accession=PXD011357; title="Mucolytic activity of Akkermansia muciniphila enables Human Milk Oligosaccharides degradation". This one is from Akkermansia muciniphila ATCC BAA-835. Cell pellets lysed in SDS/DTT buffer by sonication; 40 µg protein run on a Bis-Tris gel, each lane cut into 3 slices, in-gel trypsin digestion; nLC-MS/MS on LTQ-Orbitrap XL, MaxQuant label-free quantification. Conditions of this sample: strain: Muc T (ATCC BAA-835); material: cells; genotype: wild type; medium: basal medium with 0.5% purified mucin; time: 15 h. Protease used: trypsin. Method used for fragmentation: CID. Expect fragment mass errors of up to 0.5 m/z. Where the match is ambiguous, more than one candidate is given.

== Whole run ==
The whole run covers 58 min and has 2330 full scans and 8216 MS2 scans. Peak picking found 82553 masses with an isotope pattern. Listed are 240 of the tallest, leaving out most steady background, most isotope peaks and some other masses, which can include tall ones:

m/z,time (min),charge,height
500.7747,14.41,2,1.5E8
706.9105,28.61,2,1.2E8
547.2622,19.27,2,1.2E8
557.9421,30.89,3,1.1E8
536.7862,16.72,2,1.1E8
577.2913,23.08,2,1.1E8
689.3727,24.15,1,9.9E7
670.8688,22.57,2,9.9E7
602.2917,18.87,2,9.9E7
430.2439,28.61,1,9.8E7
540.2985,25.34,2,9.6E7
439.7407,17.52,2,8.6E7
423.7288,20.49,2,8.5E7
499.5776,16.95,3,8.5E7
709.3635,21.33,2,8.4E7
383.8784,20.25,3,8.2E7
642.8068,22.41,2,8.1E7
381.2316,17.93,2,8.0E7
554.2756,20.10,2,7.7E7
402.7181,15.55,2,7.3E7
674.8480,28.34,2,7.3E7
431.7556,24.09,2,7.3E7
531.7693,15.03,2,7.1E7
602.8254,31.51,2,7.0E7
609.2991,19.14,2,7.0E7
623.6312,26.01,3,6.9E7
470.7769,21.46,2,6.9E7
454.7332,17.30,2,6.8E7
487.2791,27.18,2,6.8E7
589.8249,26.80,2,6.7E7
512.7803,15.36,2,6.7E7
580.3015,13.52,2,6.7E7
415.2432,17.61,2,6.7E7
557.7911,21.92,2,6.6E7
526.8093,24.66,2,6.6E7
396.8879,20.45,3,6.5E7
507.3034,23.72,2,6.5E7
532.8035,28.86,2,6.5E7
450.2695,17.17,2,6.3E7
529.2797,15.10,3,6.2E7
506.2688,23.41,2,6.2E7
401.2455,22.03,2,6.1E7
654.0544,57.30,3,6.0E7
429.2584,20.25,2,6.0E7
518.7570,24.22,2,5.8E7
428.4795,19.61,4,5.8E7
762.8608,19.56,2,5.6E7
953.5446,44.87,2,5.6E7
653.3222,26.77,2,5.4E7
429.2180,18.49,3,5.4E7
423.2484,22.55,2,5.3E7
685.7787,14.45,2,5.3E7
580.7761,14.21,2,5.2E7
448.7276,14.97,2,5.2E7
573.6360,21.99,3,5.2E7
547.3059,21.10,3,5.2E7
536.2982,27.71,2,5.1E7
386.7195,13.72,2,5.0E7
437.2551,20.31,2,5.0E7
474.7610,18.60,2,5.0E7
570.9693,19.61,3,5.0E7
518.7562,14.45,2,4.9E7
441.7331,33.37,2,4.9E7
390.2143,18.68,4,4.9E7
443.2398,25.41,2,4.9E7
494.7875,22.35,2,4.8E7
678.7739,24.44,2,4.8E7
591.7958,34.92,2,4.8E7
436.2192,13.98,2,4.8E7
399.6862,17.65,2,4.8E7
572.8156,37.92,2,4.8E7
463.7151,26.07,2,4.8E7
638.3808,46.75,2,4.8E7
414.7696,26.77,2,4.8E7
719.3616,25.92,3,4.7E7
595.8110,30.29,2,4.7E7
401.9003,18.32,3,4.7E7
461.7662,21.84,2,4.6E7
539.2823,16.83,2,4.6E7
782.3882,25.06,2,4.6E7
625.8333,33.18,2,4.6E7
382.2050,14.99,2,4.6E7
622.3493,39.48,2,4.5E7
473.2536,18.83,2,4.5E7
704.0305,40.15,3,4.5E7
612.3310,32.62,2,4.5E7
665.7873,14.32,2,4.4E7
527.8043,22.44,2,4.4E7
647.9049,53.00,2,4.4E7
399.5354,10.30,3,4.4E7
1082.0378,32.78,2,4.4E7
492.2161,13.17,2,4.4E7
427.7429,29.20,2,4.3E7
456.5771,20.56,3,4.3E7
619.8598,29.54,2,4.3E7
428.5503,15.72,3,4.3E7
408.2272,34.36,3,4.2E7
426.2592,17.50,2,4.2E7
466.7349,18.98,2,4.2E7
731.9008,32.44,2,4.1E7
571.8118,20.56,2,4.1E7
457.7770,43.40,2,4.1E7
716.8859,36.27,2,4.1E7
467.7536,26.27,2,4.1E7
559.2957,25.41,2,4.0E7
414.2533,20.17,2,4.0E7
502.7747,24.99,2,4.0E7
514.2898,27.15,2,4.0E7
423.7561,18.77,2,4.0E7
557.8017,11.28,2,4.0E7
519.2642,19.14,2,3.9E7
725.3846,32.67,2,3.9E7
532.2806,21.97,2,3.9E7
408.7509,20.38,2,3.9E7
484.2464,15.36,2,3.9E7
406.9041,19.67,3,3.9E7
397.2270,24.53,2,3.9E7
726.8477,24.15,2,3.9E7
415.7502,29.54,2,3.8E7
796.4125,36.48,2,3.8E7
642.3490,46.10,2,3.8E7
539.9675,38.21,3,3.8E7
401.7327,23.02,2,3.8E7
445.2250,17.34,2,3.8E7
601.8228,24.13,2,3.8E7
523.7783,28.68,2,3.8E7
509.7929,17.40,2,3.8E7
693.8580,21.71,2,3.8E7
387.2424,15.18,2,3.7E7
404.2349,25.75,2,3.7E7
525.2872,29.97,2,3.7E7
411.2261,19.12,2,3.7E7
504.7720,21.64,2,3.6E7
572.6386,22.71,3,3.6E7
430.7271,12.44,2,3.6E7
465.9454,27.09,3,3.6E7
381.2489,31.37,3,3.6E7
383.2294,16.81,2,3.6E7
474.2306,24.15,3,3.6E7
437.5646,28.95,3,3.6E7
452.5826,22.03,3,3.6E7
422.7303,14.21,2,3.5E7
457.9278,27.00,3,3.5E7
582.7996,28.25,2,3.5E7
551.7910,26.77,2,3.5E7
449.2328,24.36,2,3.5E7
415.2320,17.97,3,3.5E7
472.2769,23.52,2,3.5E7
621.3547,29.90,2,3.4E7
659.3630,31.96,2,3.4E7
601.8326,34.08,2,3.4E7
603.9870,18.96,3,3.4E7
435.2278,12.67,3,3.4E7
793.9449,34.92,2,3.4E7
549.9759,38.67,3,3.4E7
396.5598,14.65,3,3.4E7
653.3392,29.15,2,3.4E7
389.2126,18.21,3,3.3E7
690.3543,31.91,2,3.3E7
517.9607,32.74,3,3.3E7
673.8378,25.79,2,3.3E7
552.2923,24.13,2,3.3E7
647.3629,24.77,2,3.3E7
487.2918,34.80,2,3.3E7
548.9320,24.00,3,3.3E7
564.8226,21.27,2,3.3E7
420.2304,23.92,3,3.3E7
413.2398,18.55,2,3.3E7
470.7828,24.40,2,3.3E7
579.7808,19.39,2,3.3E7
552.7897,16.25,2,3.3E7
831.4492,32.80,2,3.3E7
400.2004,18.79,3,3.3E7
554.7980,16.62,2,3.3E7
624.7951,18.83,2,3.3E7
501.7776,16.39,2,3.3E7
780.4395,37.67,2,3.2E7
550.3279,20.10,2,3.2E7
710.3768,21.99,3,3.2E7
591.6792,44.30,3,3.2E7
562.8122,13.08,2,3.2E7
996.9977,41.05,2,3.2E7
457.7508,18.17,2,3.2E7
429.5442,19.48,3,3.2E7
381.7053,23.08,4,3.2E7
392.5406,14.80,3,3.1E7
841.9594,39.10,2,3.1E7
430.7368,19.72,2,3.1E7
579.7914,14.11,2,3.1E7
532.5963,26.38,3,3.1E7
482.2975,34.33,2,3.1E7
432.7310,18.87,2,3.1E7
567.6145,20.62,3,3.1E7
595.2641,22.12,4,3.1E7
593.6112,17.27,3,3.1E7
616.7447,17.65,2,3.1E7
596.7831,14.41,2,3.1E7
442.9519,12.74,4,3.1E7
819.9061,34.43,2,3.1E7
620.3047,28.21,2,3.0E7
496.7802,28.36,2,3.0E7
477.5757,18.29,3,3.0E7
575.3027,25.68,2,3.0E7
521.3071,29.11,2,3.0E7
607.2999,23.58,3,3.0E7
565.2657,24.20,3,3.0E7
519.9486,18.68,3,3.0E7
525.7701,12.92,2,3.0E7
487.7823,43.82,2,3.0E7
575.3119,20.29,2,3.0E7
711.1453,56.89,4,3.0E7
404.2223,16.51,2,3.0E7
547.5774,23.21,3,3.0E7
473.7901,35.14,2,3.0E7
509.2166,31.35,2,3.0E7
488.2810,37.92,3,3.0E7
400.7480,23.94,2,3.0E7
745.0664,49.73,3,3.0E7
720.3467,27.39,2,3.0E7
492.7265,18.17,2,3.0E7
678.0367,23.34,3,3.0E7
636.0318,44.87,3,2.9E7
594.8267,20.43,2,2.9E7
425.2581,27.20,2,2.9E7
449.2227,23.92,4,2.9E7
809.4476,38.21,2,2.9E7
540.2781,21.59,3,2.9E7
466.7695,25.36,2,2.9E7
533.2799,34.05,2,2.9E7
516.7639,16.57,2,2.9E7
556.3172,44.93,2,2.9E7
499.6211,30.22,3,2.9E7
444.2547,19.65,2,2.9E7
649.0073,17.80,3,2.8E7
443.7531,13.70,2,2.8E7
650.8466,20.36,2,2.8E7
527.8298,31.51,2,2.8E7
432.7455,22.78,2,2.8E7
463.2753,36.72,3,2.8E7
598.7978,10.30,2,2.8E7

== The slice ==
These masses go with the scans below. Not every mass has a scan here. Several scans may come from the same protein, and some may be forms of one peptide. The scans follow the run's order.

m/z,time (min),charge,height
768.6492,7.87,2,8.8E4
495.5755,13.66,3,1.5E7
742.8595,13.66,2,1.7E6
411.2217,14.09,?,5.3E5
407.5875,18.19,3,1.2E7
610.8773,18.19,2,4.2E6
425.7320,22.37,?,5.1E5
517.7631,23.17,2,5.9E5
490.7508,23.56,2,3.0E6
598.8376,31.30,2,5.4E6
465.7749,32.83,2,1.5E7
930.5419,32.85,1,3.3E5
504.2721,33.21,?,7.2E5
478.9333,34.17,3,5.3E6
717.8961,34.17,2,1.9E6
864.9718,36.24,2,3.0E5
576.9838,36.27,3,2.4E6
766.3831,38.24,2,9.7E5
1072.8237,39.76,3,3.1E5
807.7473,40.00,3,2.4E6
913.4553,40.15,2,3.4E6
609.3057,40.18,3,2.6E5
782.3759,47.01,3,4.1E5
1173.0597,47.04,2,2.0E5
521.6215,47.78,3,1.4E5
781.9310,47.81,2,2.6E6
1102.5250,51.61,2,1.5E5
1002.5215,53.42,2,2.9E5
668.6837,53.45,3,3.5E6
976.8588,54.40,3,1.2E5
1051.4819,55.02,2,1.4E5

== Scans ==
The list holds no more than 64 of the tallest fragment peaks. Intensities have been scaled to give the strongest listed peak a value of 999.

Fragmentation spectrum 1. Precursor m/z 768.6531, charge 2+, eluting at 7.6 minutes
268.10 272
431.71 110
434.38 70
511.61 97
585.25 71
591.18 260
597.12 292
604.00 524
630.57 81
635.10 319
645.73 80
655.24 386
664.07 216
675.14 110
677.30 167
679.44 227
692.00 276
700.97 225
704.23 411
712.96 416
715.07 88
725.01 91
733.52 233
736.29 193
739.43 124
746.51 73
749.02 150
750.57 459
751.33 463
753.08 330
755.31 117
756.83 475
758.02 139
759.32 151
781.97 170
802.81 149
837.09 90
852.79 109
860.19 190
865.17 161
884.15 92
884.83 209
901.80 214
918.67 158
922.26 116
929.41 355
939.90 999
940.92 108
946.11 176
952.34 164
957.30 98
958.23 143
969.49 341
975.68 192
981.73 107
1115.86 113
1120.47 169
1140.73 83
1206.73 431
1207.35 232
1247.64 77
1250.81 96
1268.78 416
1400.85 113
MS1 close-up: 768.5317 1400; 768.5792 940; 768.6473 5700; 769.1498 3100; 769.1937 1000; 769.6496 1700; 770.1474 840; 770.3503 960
Fragment ions: none
Matches: no reliable match

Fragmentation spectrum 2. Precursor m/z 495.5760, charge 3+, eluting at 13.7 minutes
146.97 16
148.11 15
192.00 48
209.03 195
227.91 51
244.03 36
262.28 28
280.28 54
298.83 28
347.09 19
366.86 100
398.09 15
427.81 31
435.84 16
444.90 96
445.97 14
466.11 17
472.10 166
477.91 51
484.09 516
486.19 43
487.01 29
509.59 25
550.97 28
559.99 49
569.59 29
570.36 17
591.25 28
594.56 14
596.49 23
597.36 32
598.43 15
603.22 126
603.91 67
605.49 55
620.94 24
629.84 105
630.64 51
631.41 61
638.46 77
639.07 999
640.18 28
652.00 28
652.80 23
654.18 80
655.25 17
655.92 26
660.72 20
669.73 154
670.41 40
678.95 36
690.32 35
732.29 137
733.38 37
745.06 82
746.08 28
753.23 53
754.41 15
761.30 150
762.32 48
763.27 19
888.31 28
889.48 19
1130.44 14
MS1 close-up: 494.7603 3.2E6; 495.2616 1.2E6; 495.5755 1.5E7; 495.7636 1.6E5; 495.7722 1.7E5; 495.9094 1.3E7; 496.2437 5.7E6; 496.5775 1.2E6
Fragment ions: 631.41 [y5]; 732.29 [y6 +T]; 888.31 [y8 +GV]; 444.90 [y8++]; 559.99 [y10++ +TE]; 603.22 [y11++ +S]; 639.07 [y12++ +A]; 472.10 [y13+++ +H]; 209.03 [b2 +AH]; 280.28 [b3 +A]; 597.36 [b6 +STE]; 654.18 [b7 +G]; 753.23 [b8 +V]; 427.81 [b9++ +T]; 605.49 [b12++ +HFA]; 669.73 [b13++ +E]; 629.84 [y12-H2O++]; 366.86 [y6++ or b4]; 598.43 [b6 isotope]; 655.25 [b7 isotope]; 733.38 [y6 isotope]; 754.41 [b8 isotope]; 889.48 [y8 isotope]
Matches: {"AHASTEGVTHFAEK": "high"}
Source protein: Phosphoglycerate kinase (pgk, B2UKW8)

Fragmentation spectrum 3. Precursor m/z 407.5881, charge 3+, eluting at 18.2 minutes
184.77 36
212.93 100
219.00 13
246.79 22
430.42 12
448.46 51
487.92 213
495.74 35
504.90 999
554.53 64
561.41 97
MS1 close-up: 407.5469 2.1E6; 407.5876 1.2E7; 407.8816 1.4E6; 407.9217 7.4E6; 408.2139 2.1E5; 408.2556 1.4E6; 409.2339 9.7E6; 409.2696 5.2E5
Fragment ions: 448.46 [y8++]; 504.90 [y9++ +L]; 554.53 [y10++ +V]; 212.93 [b2 +LV]; 495.74 [y9-H2O++]
Matches: {"LVLTSHLGRPK": "fairly high"}
Source protein: Phosphoglycerate kinase (pgk, B2UKW8)

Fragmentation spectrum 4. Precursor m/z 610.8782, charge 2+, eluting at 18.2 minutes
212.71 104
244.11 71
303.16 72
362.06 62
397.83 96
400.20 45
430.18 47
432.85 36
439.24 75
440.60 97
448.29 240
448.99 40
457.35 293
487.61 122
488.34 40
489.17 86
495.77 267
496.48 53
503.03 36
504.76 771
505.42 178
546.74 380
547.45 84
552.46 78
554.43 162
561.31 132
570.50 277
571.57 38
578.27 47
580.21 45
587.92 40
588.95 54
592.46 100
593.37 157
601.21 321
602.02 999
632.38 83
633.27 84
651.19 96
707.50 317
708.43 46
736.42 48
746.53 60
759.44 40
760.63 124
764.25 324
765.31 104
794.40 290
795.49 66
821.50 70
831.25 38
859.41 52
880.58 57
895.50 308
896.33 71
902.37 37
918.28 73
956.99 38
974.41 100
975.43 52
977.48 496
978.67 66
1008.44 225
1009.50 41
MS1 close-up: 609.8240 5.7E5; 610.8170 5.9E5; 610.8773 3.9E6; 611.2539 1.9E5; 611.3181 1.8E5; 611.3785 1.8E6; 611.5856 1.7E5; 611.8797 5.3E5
The same neutral mass as scan 3, at another charge and at about the same time. Shared peaks include that scan's y8++, y9++ and y10++.
Fragment ions: 244.11 [y2 +PK]; 400.20 [y3 +R]; 457.35 [y4 +G]; 570.50 [y5 +L]; 707.50 [y6 +H]; 794.40 [y7 +S]; 397.83 [y7++]; 895.50 [y8 +T]; 448.29 [y8++]; 1008.44 [y9 +L]; 504.76 [y9++]; 554.43 [y10++ +V]; 651.19 [b6]; 764.25 [b7 +L]; 821.50 [b8 +G]; 977.48 [b9 +R]; 633.27 [b6-H2O]; 746.53 [b7-H2O]; 736.42 [a7]; 602.02 [p-H2O++]; 571.57 [y5 isotope]; 708.43 [y6 isotope]; 765.31 [b7 isotope]; 795.49 [y7 isotope]; 896.33 [y8 isotope]; 978.67 [b9 isotope]; 1009.50 [y9 isotope]
Matches: {"LVLTSHLGRPK": "high"}
Source protein: Phosphoglycerate kinase (pgk, B2UKW8)

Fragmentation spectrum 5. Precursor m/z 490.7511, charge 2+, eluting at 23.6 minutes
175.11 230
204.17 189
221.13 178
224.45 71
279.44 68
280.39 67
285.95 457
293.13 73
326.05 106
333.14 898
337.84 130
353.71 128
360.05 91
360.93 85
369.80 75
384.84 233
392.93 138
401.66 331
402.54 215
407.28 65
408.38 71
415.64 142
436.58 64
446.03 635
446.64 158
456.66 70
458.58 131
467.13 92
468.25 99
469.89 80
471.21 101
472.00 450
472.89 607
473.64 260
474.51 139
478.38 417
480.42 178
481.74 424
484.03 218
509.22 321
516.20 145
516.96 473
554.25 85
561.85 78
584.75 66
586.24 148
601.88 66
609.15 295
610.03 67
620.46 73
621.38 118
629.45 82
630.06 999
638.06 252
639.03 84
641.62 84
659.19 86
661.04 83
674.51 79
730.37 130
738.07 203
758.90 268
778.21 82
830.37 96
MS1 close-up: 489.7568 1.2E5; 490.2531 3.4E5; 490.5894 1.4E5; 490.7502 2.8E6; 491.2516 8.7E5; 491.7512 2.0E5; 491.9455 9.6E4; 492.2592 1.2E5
Fragment ions: 204.17 [y2 +GK]; 333.14 [y3 +E]; 446.03 [y4 +L]; 609.15 [y5 +Y]; 369.80 [y6++ +E]; 481.74 [p-H2O++]; 610.03 [y5 isotope]
Matches: {"ELEYLEGK": "medium"}
Source protein: Phosphoglycerate kinase (pgk, B2UKW8), if the peptide is right

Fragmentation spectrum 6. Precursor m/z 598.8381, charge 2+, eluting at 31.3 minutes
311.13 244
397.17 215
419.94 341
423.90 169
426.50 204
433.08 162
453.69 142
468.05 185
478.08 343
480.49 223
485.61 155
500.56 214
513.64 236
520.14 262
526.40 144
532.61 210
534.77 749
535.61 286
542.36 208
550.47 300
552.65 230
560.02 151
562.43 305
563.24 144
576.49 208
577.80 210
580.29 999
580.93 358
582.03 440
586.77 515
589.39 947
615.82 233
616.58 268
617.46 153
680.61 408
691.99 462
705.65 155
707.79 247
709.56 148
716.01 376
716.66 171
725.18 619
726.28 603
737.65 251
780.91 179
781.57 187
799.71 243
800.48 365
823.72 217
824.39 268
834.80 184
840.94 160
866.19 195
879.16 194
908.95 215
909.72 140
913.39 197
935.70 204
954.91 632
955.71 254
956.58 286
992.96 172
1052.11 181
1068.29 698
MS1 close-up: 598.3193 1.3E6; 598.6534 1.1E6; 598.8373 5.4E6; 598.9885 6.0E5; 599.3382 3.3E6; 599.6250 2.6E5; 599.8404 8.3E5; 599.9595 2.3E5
Fragment ions: 580.29 [y6]; 800.48 [y8 +YG]; 913.39 [y9 +L]; 397.17 [b4]; 542.36 [b5-H2O]
Matches: {"VALLYGGVGYGK": "high"}
Source protein: DEAD/DEAH box helicase domain protein (Amuc_2025, B2UP64)

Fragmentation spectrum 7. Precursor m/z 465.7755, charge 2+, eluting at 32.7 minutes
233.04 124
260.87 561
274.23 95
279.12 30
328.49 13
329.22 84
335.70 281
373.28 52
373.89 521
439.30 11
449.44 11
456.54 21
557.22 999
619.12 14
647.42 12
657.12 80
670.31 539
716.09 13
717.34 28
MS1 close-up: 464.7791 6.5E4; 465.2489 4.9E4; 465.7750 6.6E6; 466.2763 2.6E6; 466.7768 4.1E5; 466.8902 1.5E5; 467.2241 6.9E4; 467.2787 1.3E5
Fragment ions: 274.23 [y2 +VR]; 557.22 [y5 +PAD]; 279.12 [y5++]; 670.31 [y6 +L]; 335.70 [y6++]; 260.87 [b2 +FL]; 373.89 [b3 +L]; 657.12 [b6 +PAD]; 233.04 [a2]; 456.54 [p-H2O++]
Matches: {"FLLPADVR": "fairly high"}
Source protein: Phosphoglycerate kinase (pgk, B2UKW8)

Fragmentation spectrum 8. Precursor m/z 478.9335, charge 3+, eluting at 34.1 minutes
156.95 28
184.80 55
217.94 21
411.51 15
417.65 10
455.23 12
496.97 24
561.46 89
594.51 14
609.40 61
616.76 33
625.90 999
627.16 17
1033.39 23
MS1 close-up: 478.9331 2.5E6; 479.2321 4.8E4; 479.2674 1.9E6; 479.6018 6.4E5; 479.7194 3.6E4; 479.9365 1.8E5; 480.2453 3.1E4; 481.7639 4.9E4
Fragment ions: 217.94 [y2 +AK]; 496.97 [y9++]; 561.46 [y10++ +E]; 625.90 [y11++ +E]; 609.40 [b11++]; 616.76 [y11-H2O++]; 156.95 [a2]
Matches: {"AIEEFSAIIKDAK": "fairly high"}
Source protein: Phosphoglycerate kinase (pgk, B2UKW8)

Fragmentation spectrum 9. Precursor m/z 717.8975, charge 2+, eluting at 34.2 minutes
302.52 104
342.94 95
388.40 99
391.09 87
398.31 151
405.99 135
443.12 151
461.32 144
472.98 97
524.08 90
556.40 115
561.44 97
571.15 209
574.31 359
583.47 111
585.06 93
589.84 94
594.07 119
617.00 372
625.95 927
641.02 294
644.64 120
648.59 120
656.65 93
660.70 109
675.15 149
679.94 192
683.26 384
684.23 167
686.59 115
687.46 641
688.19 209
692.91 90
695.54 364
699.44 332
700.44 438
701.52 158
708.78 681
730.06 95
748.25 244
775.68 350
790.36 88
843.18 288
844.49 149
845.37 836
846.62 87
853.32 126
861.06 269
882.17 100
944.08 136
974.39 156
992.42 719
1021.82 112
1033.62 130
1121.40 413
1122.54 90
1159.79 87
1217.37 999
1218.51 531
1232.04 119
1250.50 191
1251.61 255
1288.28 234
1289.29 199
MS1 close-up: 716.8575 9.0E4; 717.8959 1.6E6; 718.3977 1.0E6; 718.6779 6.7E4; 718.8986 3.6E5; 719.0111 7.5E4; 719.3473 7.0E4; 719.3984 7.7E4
Fragment ions: 461.32 [y4]; 574.31 [y5 +I]; 687.46 [y6 +I]; 845.37 [y8 +SA]; 992.42 [y9 +F]; 1121.40 [y10 +E]; 561.44 [y10++]; 1250.50 [y11 +E]; 625.95 [y11++]; 443.12 [b4]; 748.25 [b7 +FSA]; 974.39 [b9 +II]; 1217.37 [b11 +KD]; 730.06 [b7-H2O]; 843.18 [b8-H2O]; 708.78 [p-H2O++]; 1122.54 [y10 isotope]; 1218.51 [b11 isotope]
Matches: {"AIEEFSAIIKDAK": "high"}
Source protein: Phosphoglycerate kinase (pgk, B2UKW8)

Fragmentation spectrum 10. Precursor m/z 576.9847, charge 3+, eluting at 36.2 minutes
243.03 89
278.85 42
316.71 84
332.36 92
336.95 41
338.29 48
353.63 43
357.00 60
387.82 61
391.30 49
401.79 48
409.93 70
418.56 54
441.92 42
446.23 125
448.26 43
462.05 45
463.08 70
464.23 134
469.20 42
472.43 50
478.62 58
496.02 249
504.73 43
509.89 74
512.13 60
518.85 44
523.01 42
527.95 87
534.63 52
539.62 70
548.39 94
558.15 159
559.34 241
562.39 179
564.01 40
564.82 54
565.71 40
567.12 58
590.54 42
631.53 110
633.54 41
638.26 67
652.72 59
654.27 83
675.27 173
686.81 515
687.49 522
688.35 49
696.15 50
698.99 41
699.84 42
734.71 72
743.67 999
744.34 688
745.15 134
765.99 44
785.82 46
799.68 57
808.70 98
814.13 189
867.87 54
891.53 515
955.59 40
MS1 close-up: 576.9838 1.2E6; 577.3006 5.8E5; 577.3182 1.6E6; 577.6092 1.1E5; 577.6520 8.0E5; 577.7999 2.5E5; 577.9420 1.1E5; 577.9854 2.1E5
Fragment ions: 332.36 [y4]; 675.27 [y7 +VIM]; 387.82 [y8++ +V]; 509.89 [y10++ +PF]; 686.81 [y13++ +PEK]; 743.67 [y14++ +N]; 808.70 [y15++ +E]; 243.03 [b2 +LE]; 955.59 [b8]; 527.95 [b9++ +V]; 446.23 [y5-NH3]; 559.34 [y6-NH3]
Matches: {"LENPEKPFVVIMGGAK": "high"}
Source protein: Phosphoglycerate kinase (pgk, B2UKW8)

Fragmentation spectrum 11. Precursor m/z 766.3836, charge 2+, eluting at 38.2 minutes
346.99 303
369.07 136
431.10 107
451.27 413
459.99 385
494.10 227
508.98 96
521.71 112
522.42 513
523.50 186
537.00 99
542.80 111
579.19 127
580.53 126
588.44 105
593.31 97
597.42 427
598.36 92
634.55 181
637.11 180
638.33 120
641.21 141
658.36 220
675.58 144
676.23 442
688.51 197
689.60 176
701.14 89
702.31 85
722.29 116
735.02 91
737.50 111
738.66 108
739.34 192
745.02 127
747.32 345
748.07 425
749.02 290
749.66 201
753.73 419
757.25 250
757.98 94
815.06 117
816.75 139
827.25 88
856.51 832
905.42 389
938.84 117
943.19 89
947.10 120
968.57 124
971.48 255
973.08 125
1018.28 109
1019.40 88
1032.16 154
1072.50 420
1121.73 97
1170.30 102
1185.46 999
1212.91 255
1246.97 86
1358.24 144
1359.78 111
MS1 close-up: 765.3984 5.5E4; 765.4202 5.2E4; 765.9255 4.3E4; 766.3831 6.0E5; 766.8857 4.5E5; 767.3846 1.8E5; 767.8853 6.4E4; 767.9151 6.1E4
Fragment ions: 688.51 [y6]; 856.51 [y8 +PA]; 971.48 [y9 +D]; 1072.50 [y10 +T]; 537.00 [y10++]; 1185.46 [y11 +L]; 593.31 [y11++]; 346.99 [b2 +WC(cam)]; 676.23 [b5 +LTD]; 658.36 [b5-H2O]; 459.99 [b3 or y4]; 757.25 [p-H2O++]
Matches: {"WC(cam)LTDPAEVTIAR": "high"}
Source protein: DEAD/DEAH box helicase domain protein (Amuc_2025, B2UP64)

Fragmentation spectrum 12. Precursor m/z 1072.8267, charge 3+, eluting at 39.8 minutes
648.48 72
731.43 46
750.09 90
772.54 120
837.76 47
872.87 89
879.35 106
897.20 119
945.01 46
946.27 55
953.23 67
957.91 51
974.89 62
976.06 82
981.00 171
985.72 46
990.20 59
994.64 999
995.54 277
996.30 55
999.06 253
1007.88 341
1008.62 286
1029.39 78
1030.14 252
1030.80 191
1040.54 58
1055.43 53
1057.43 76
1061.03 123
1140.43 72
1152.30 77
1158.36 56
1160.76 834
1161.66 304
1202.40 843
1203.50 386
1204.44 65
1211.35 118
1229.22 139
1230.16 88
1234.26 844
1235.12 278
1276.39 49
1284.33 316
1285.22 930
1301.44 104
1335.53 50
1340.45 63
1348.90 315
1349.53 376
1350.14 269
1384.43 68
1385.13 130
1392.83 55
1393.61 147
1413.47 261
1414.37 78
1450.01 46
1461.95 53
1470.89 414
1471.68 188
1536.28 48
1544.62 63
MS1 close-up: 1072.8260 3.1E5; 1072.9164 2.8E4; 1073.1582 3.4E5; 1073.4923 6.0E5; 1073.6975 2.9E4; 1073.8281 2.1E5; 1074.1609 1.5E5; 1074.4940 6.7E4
Fragment ions: 731.43 [y7]; 1202.40 [y12]; 1301.44 [y13 +V]; 772.54 [y16++ +GGK]; 872.87 [y18++ +AE]; 946.27 [y19++ +F]; 994.64 [y20++ +P]; 1030.14 [y21++ +A]; 1160.76 [y23++ +C(cam)T]; 1234.26 [y24++ +F]; 1284.33 [y25++ +T]; 1349.53 [y26++ +E]; 1385.13 [y27++ +A]; 1413.47 [y28++ +G]; 1470.89 [y29++ +D]; 981.00 [y29+++]; 750.09 [b7]; 897.20 [b8 +F]; 1057.43 [b9 +C(cam)]; 1158.36 [b10 +T]; 1544.62 [b14]; 1007.88 [b19++]; 1335.53 [b26++]; 879.35 [b8-H2O]; 1211.35 [b11-H2O]; 999.06 [b19-H2O++]; 1203.50 [y12 isotope]
Matches: {"FEDGAETFC(cam)TAPFAEGGKVPEGGMAIDIGDK": "high"}
Source protein: Phosphoglycerate kinase (pgk, B2UKW8)

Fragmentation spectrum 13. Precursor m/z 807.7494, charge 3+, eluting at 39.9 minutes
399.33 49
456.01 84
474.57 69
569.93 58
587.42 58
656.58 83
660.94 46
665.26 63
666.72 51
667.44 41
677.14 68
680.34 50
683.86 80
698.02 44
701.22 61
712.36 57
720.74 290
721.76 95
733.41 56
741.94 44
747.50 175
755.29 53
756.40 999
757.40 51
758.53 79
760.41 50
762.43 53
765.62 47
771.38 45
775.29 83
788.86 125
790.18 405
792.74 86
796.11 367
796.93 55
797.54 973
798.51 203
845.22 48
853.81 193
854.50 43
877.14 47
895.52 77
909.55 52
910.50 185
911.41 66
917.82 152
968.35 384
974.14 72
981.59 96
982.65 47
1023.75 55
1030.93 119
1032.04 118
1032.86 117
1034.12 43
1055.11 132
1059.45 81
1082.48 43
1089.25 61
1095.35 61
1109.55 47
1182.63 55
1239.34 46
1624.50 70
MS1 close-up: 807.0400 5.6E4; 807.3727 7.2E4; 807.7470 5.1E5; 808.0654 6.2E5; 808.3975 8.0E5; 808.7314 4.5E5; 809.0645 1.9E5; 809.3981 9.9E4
Fragment ions: 587.42 [y5]; 797.54 [y7 +PI]; 399.33 [y7++]; 910.50 [y8 +I]; 456.01 [y8++]; 981.59 [y9 +A]; 1109.55 [y10 +Q]; 683.86 [y12++ +QE]; 788.86 [y14++ +PI]; 845.22 [b7]; 656.58 [b11++]; 720.74 [b12++ +Q]; 756.40 [b13++ +A]; 917.82 [b16++ +IPI]; 1030.93 [b18++ +IL]; 747.50 [b13-H2O++]; 798.51 [y7 isotope]; 911.41 [y8 isotope]; 982.65 [y9 isotope]
Matches: {"C(cam)GYEHPTPIQEQAIPIILEGR": "medium", "C(cam)GYEHPTPIQEQAIPLILEGR": "very low"}
Source protein: DEAD/DEAH box helicase domain protein (Amuc_2025, B2UP64)

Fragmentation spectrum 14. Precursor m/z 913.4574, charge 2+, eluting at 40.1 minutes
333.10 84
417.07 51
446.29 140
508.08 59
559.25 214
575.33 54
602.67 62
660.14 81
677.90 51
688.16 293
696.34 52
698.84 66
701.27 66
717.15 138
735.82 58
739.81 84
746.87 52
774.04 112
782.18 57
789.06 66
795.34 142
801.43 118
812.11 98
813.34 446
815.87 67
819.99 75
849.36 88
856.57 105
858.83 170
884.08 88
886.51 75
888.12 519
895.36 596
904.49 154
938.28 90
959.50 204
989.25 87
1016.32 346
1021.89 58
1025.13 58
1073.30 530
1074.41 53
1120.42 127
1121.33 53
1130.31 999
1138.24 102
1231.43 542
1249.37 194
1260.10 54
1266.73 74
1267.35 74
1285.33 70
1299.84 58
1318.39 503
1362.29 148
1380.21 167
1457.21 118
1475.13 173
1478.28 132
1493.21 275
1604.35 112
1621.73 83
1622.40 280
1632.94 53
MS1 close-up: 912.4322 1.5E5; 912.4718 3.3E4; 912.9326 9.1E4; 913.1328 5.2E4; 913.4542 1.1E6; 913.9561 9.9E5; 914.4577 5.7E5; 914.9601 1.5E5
Fragment ions: 333.10 [y3 +EGK]; 446.29 [y4 +L]; 559.25 [y5 +L]; 688.16 [y6 +E]; 801.43 [y7 +L]; 888.12 [y8 +S]; 959.50 [y9 +A]; 1016.32 [y10 +G]; 1073.30 [y11 +G]; 1130.31 [y12 +G]; 1231.43 [y13 +T]; 1318.39 [y14 +S]; 660.14 [y14++]; 1478.28 [y15 +C(cam)]; 739.81 [y15++]; 813.34 [y16++ +F]; 856.57 [y17++ +S]; 508.08 [b4]; 938.28 [b10]; 1025.13 [b11 +S]; 1138.24 [b12 +L]; 1267.35 [b13 +E]; 1380.21 [b14 +L]; 1622.40 [b16 +LE]; 677.90 [b6-H2O]; 1120.42 [b12-H2O]; 1249.37 [b13-H2O]; 1362.29 [b14-H2O]; 782.18 [a8]; 904.49 [p-H2O++]; 1074.41 [y11 isotope]; 1121.33 [b12-H2O isotope]
Matches: {"LSFC(cam)STGGGASLELLEGK": "high"}
Source protein: Phosphoglycerate kinase (pgk, B2UKW8)

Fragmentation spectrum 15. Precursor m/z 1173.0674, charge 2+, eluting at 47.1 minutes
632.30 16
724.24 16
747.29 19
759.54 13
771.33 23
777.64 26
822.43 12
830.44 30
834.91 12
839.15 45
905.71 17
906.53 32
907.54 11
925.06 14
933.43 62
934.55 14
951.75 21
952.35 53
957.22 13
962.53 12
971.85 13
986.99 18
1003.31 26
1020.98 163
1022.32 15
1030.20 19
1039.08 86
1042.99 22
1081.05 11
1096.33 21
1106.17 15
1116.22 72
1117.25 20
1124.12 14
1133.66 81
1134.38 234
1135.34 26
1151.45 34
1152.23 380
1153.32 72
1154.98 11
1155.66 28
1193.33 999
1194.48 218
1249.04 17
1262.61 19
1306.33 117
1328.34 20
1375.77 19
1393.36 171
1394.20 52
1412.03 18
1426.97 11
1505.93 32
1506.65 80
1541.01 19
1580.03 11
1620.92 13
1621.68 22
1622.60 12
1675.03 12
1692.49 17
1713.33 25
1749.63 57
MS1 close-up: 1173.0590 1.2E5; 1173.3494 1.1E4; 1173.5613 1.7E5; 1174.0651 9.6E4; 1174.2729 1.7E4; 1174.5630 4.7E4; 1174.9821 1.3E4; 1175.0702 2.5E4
Fragment ions: 933.43 [y8]; 1096.33 [y9 +Y]; 1193.33 [y10 +P]; 1306.33 [y11 +I]; 1393.36 [y12 +S]; 1506.65 [y13 +L]; 1621.68 [y14 +D]; 1749.63 [y16 +GA]; 1042.99 [y19++ +GDY]; 839.15 [b8]; 952.35 [b9 +L]; 1039.08 [b10 +S]; 1152.23 [b11 +I]; 1713.33 [b15]; 1134.38 [b11-H2O]; 934.55 [y8 isotope]; 1135.34 [b11-H2O isotope]; 1153.32 [b11 isotope]; 1194.48 [y10 isotope]; 1394.20 [y12 isotope]; 1622.60 [y14 isotope]
Matches: {"FLGDYGADLSIPYWDNTAAQK": "fairly high"}
Source protein: Phosphoribosylformylglycinamidine cyclo-ligase (Amuc_0457, B2UNI3)

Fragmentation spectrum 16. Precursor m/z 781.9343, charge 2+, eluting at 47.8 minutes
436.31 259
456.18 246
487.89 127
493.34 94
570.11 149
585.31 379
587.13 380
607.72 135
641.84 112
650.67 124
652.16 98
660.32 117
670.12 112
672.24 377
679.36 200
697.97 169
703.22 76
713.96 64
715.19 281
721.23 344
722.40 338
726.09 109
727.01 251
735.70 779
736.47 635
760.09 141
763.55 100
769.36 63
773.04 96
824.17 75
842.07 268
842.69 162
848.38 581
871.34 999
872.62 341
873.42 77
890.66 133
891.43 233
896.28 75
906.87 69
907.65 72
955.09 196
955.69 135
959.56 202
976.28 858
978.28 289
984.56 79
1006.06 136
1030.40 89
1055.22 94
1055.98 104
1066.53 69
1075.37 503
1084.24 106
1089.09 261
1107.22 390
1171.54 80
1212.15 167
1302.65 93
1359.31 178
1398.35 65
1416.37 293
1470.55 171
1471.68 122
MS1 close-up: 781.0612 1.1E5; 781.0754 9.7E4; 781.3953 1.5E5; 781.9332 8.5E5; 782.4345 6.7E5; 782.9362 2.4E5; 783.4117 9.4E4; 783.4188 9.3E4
Fragment ions: 456.18 [y4]; 585.31 [y5 +E]; 672.24 [y6 +S]; 1084.24 [y10]; 1171.54 [y11 +S]; 721.23 [b6]; 891.43 [b8 +GL]; 978.28 [b9 +S]; 1107.22 [b10 +E]; 824.17 [y8-H2O]; 1066.53 [y10-H2O]; 703.22 [b6-H2O]; 760.09 [b7-H2O]; 1398.35 [b13-H2O]; 773.04 [p-H2O++]
Matches: {"MLFSELGLSEPVLK": "high"}
Source protein: DEAD/DEAH box helicase domain protein (Amuc_2025, B2UP64)

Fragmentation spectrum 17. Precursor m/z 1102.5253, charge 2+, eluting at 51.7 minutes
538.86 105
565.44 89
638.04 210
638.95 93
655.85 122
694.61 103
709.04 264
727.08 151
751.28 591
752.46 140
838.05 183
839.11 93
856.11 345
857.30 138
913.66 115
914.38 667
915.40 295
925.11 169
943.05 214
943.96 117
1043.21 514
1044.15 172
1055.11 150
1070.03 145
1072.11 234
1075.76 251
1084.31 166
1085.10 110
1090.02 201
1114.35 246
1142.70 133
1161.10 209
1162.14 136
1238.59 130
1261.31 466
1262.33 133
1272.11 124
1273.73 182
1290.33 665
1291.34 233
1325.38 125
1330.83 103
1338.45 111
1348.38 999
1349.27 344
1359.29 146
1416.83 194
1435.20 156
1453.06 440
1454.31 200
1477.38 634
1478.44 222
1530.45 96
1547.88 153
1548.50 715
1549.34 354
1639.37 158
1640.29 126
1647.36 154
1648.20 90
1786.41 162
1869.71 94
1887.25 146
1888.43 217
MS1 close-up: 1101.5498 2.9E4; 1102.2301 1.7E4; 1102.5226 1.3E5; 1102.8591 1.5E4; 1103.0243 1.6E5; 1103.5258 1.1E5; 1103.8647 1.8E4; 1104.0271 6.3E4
Fragment ions: 751.28 [y7]; 914.38 [y8 +Y]; 1043.21 [y9 +E]; 1114.35 [y10 +A]; 1261.31 [y11 +F]; 1348.38 [y12 +S]; 1477.38 [y13 +E]; 1548.50 [y14 +A]; 727.08 [b7]; 856.11 [b8 +E]; 943.05 [b9 +S]; 1290.33 [b12 +FAE]; 1639.37 [b15 +YGE]; 1786.41 [b16 +F]; 1530.45 [y14-H2O]; 638.04 [b6-H2O]; 709.04 [b7-H2O]; 838.05 [b8-H2O]; 925.11 [b9-H2O]; 752.46 [y7 isotope]; 857.30 [b8 isotope]; 915.40 [y8 isotope]; 943.96 [b9 isotope]; 1044.15 [y9 isotope]; 1262.33 [y11 isotope]; 1291.34 [b12 isotope]; 1349.27 [y12 isotope]; 1478.44 [y13 isotope]; 1549.34 [y14 isotope]; 1640.29 [b15 isotope]
Matches: {"ELADQVAESFAEYGEFTGLK": "high"}
Source protein: DEAD/DEAH box helicase domain protein (Amuc_2025, B2UP64)

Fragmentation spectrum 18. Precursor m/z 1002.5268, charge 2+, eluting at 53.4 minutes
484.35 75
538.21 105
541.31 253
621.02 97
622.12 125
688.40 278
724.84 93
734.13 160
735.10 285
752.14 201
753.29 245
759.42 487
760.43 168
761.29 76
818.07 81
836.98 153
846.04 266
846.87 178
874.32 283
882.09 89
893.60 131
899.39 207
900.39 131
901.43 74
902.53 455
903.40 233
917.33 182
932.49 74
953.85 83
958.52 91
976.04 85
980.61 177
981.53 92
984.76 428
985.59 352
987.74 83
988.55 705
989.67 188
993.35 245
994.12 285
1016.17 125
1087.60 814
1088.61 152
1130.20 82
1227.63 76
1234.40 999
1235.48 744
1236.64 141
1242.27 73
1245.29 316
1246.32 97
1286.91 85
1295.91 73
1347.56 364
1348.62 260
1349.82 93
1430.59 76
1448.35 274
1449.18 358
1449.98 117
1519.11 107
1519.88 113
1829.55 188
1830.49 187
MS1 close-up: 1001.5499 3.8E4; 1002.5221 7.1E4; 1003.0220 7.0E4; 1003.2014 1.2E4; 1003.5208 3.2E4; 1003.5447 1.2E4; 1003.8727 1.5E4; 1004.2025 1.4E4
Fragment ions: 484.35 [y4]; 541.31 [y5 +G]; 688.40 [y6 +F]; 759.42 [y7 +A]; 874.32 [y8 +D]; 988.55 [y9 +N]; 1087.60 [y10 +V]; 1234.40 [y11 +F]; 1347.56 [y12 +L]; 724.84 [y13++ +T]; 1519.88 [y14 +A]; 846.04 [y16++ +GN]; 902.53 [y17++ +L]; 917.33 [b9]; 1430.59 [y13-H2O]; 538.21 [b6-H2O]; 753.29 [b8-NH3]; 899.39 [b9-H2O]; 1227.63 [b12-H2O]; 993.35 [p-H2O++]; 760.43 [y7 isotope]; 900.39 [b9-H2O isotope]; 989.67 [y9 isotope]; 1088.61 [y10 isotope]; 1235.48 [y11 isotope]; 1348.62 [y12 isotope]
Matches: {"SLLGNATLFVNDAFGTAHR": "fairly high"}
Source protein: Phosphoglycerate kinase (pgk, B2UKW8)

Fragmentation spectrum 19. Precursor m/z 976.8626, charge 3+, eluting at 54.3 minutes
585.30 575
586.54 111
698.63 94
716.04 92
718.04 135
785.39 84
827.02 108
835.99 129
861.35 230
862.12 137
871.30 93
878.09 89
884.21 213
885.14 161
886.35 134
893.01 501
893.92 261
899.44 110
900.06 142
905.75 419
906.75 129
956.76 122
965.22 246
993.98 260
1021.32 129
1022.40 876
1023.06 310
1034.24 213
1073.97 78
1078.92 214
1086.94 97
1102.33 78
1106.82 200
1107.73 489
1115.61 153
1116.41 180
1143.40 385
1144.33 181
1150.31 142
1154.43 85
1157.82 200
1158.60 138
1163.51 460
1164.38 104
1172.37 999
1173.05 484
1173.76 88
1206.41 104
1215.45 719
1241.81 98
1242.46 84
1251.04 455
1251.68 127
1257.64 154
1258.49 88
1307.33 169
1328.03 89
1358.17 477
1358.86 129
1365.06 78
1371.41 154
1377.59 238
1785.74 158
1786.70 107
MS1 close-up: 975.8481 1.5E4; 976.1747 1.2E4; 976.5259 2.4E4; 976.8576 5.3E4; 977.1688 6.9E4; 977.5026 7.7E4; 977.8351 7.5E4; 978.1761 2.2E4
Fragment ions: none
Matches: not identified

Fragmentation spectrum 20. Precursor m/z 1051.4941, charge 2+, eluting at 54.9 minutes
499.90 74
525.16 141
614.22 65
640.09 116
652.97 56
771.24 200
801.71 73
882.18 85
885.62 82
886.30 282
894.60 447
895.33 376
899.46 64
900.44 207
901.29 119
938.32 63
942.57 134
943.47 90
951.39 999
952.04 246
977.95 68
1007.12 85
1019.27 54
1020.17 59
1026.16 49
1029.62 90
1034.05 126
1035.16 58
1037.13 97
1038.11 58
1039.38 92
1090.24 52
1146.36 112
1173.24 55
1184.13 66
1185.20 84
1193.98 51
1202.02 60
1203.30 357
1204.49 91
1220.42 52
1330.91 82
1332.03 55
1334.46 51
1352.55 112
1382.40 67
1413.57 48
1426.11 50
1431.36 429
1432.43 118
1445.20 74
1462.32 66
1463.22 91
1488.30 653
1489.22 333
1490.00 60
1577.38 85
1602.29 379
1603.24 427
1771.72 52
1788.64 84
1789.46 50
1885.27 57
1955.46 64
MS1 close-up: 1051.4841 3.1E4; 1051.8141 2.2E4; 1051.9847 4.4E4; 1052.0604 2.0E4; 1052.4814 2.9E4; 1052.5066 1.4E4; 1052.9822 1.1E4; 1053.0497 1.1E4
Fragment ions: 525.16 [y4]; 640.09 [y5 +D]; 771.24 [y6 +M]; 900.44 [y7 +E]; 1146.36 [y9 +VF]; 1203.30 [y10 +G]; 1334.46 [y11 +M]; 1431.36 [y12 +P]; 1488.30 [y13 +G]; 1602.29 [y14 +N]; 801.71 [y14++]; 1788.64 [y15 +W]; 894.60 [y15++]; 951.39 [y16++ +L]; 499.90 [b4]; 614.22 [b5 +N]; 899.46 [b8 +GPM]; 1462.32 [b13]; 1577.38 [b14 +D]; 1955.46 [b17 +C(cam)FA]; 1413.57 [y12-H2O]; 1771.72 [y15-NH3]; 885.62 [y15-H2O++]; 652.97 [b6-H2O]; 938.32 [b9-H2O]; 882.18 [b8-NH3 or y7-H2O]; 1185.20 [y10-H2O or b11-NH3]; 901.29 [y7 isotope]; 1204.49 [y10 isotope]; 1432.43 [y12 isotope]; 1489.22 [y13 isotope]; 1789.46 [y15 isotope]
Matches: {"TVLWNGPMGVFEMDC(cam)FAK": "fairly high"}
Source protein: Phosphoglycerate kinase (pgk, B2UKW8)

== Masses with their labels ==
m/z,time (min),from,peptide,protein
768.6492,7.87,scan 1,unlabelled,-
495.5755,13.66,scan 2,AHASTEGVTHFAEK,pgk
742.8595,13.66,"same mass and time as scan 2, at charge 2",AHASTEGVTHFAEK,pgk
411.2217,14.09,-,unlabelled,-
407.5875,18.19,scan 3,LVLTSHLGRPK,pgk
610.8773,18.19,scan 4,LVLTSHLGRPK,pgk
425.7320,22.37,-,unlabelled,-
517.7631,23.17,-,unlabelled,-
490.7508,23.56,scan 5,ELEYLEGK (uncertain),"pgk, if the peptide is right"
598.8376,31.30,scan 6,VALLYGGVGYGK,DEAD/DEAH box helicase domain protein (B2UP64)
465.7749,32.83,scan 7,FLLPADVR,pgk
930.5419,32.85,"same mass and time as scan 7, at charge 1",FLLPADVR,pgk
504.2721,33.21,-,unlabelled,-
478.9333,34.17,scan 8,AIEEFSAIIKDAK,pgk
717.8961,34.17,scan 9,AIEEFSAIIKDAK,pgk
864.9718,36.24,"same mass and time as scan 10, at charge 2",LENPEKPFVVIMGGAK,pgk
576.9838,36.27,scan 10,LENPEKPFVVIMGGAK,pgk
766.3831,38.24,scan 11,WC(cam)LTDPAEVTIAR,DEAD/DEAH box helicase domain protein (B2UP64)
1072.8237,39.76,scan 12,FEDGAETFC(cam)TAPFAEGGKVPEGGMAIDIGDK,pgk
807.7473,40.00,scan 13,C(cam)GYEHPTPIQEQAIPIILEGR (I or L uncertain),DEAD/DEAH box helicase domain protein (B2UP64)
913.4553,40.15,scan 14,LSFC(cam)STGGGASLELLEGK,pgk
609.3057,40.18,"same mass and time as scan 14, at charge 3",LSFC(cam)STGGGASLELLEGK,pgk
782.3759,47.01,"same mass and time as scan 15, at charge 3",FLGDYGADLSIPYWDNTAAQK,Phosphoribosylformylglycinamidine cyclo-ligase (B2UNI3)
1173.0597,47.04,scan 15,FLGDYGADLSIPYWDNTAAQK,Phosphoribosylformylglycinamidine cyclo-ligase (B2UNI3)
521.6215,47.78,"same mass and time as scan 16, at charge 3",MLFSELGLSEPVLK,DEAD/DEAH box helicase domain protein (B2UP64)
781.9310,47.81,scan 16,MLFSELGLSEPVLK,DEAD/DEAH box helicase domain protein (B2UP64)
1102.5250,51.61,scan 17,ELADQVAESFAEYGEFTGLK,DEAD/DEAH box helicase domain protein (B2UP64)
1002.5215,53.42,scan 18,SLLGNATLFVNDAFGTAHR,pgk
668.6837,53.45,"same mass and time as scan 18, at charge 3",SLLGNATLFVNDAFGTAHR,pgk
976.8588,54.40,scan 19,unlabelled,-
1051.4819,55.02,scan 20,TVLWNGPMGVFEMDC(cam)FAK,pgk

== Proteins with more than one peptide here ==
- Scans 2, 3, 4, 7, 8, 9, 10, 12, 14, 18 and 20: 9 peptides of Phosphoglycerate kinase (pgk, B2UKW8). These scans cover residues 54-64, 133-165, 183-198, 261-268, 273-334 and 370-387 of its 403 residues. Scan 5 may belong here too.
- Scans 6, 11, 13, 16 and 17: 5 peptides of DEAD/DEAH box helicase domain protein (Amuc_2025, B2UP64). These scans cover residues 1-14, 19-39, 79-110 and 194-206 of its 400 residues.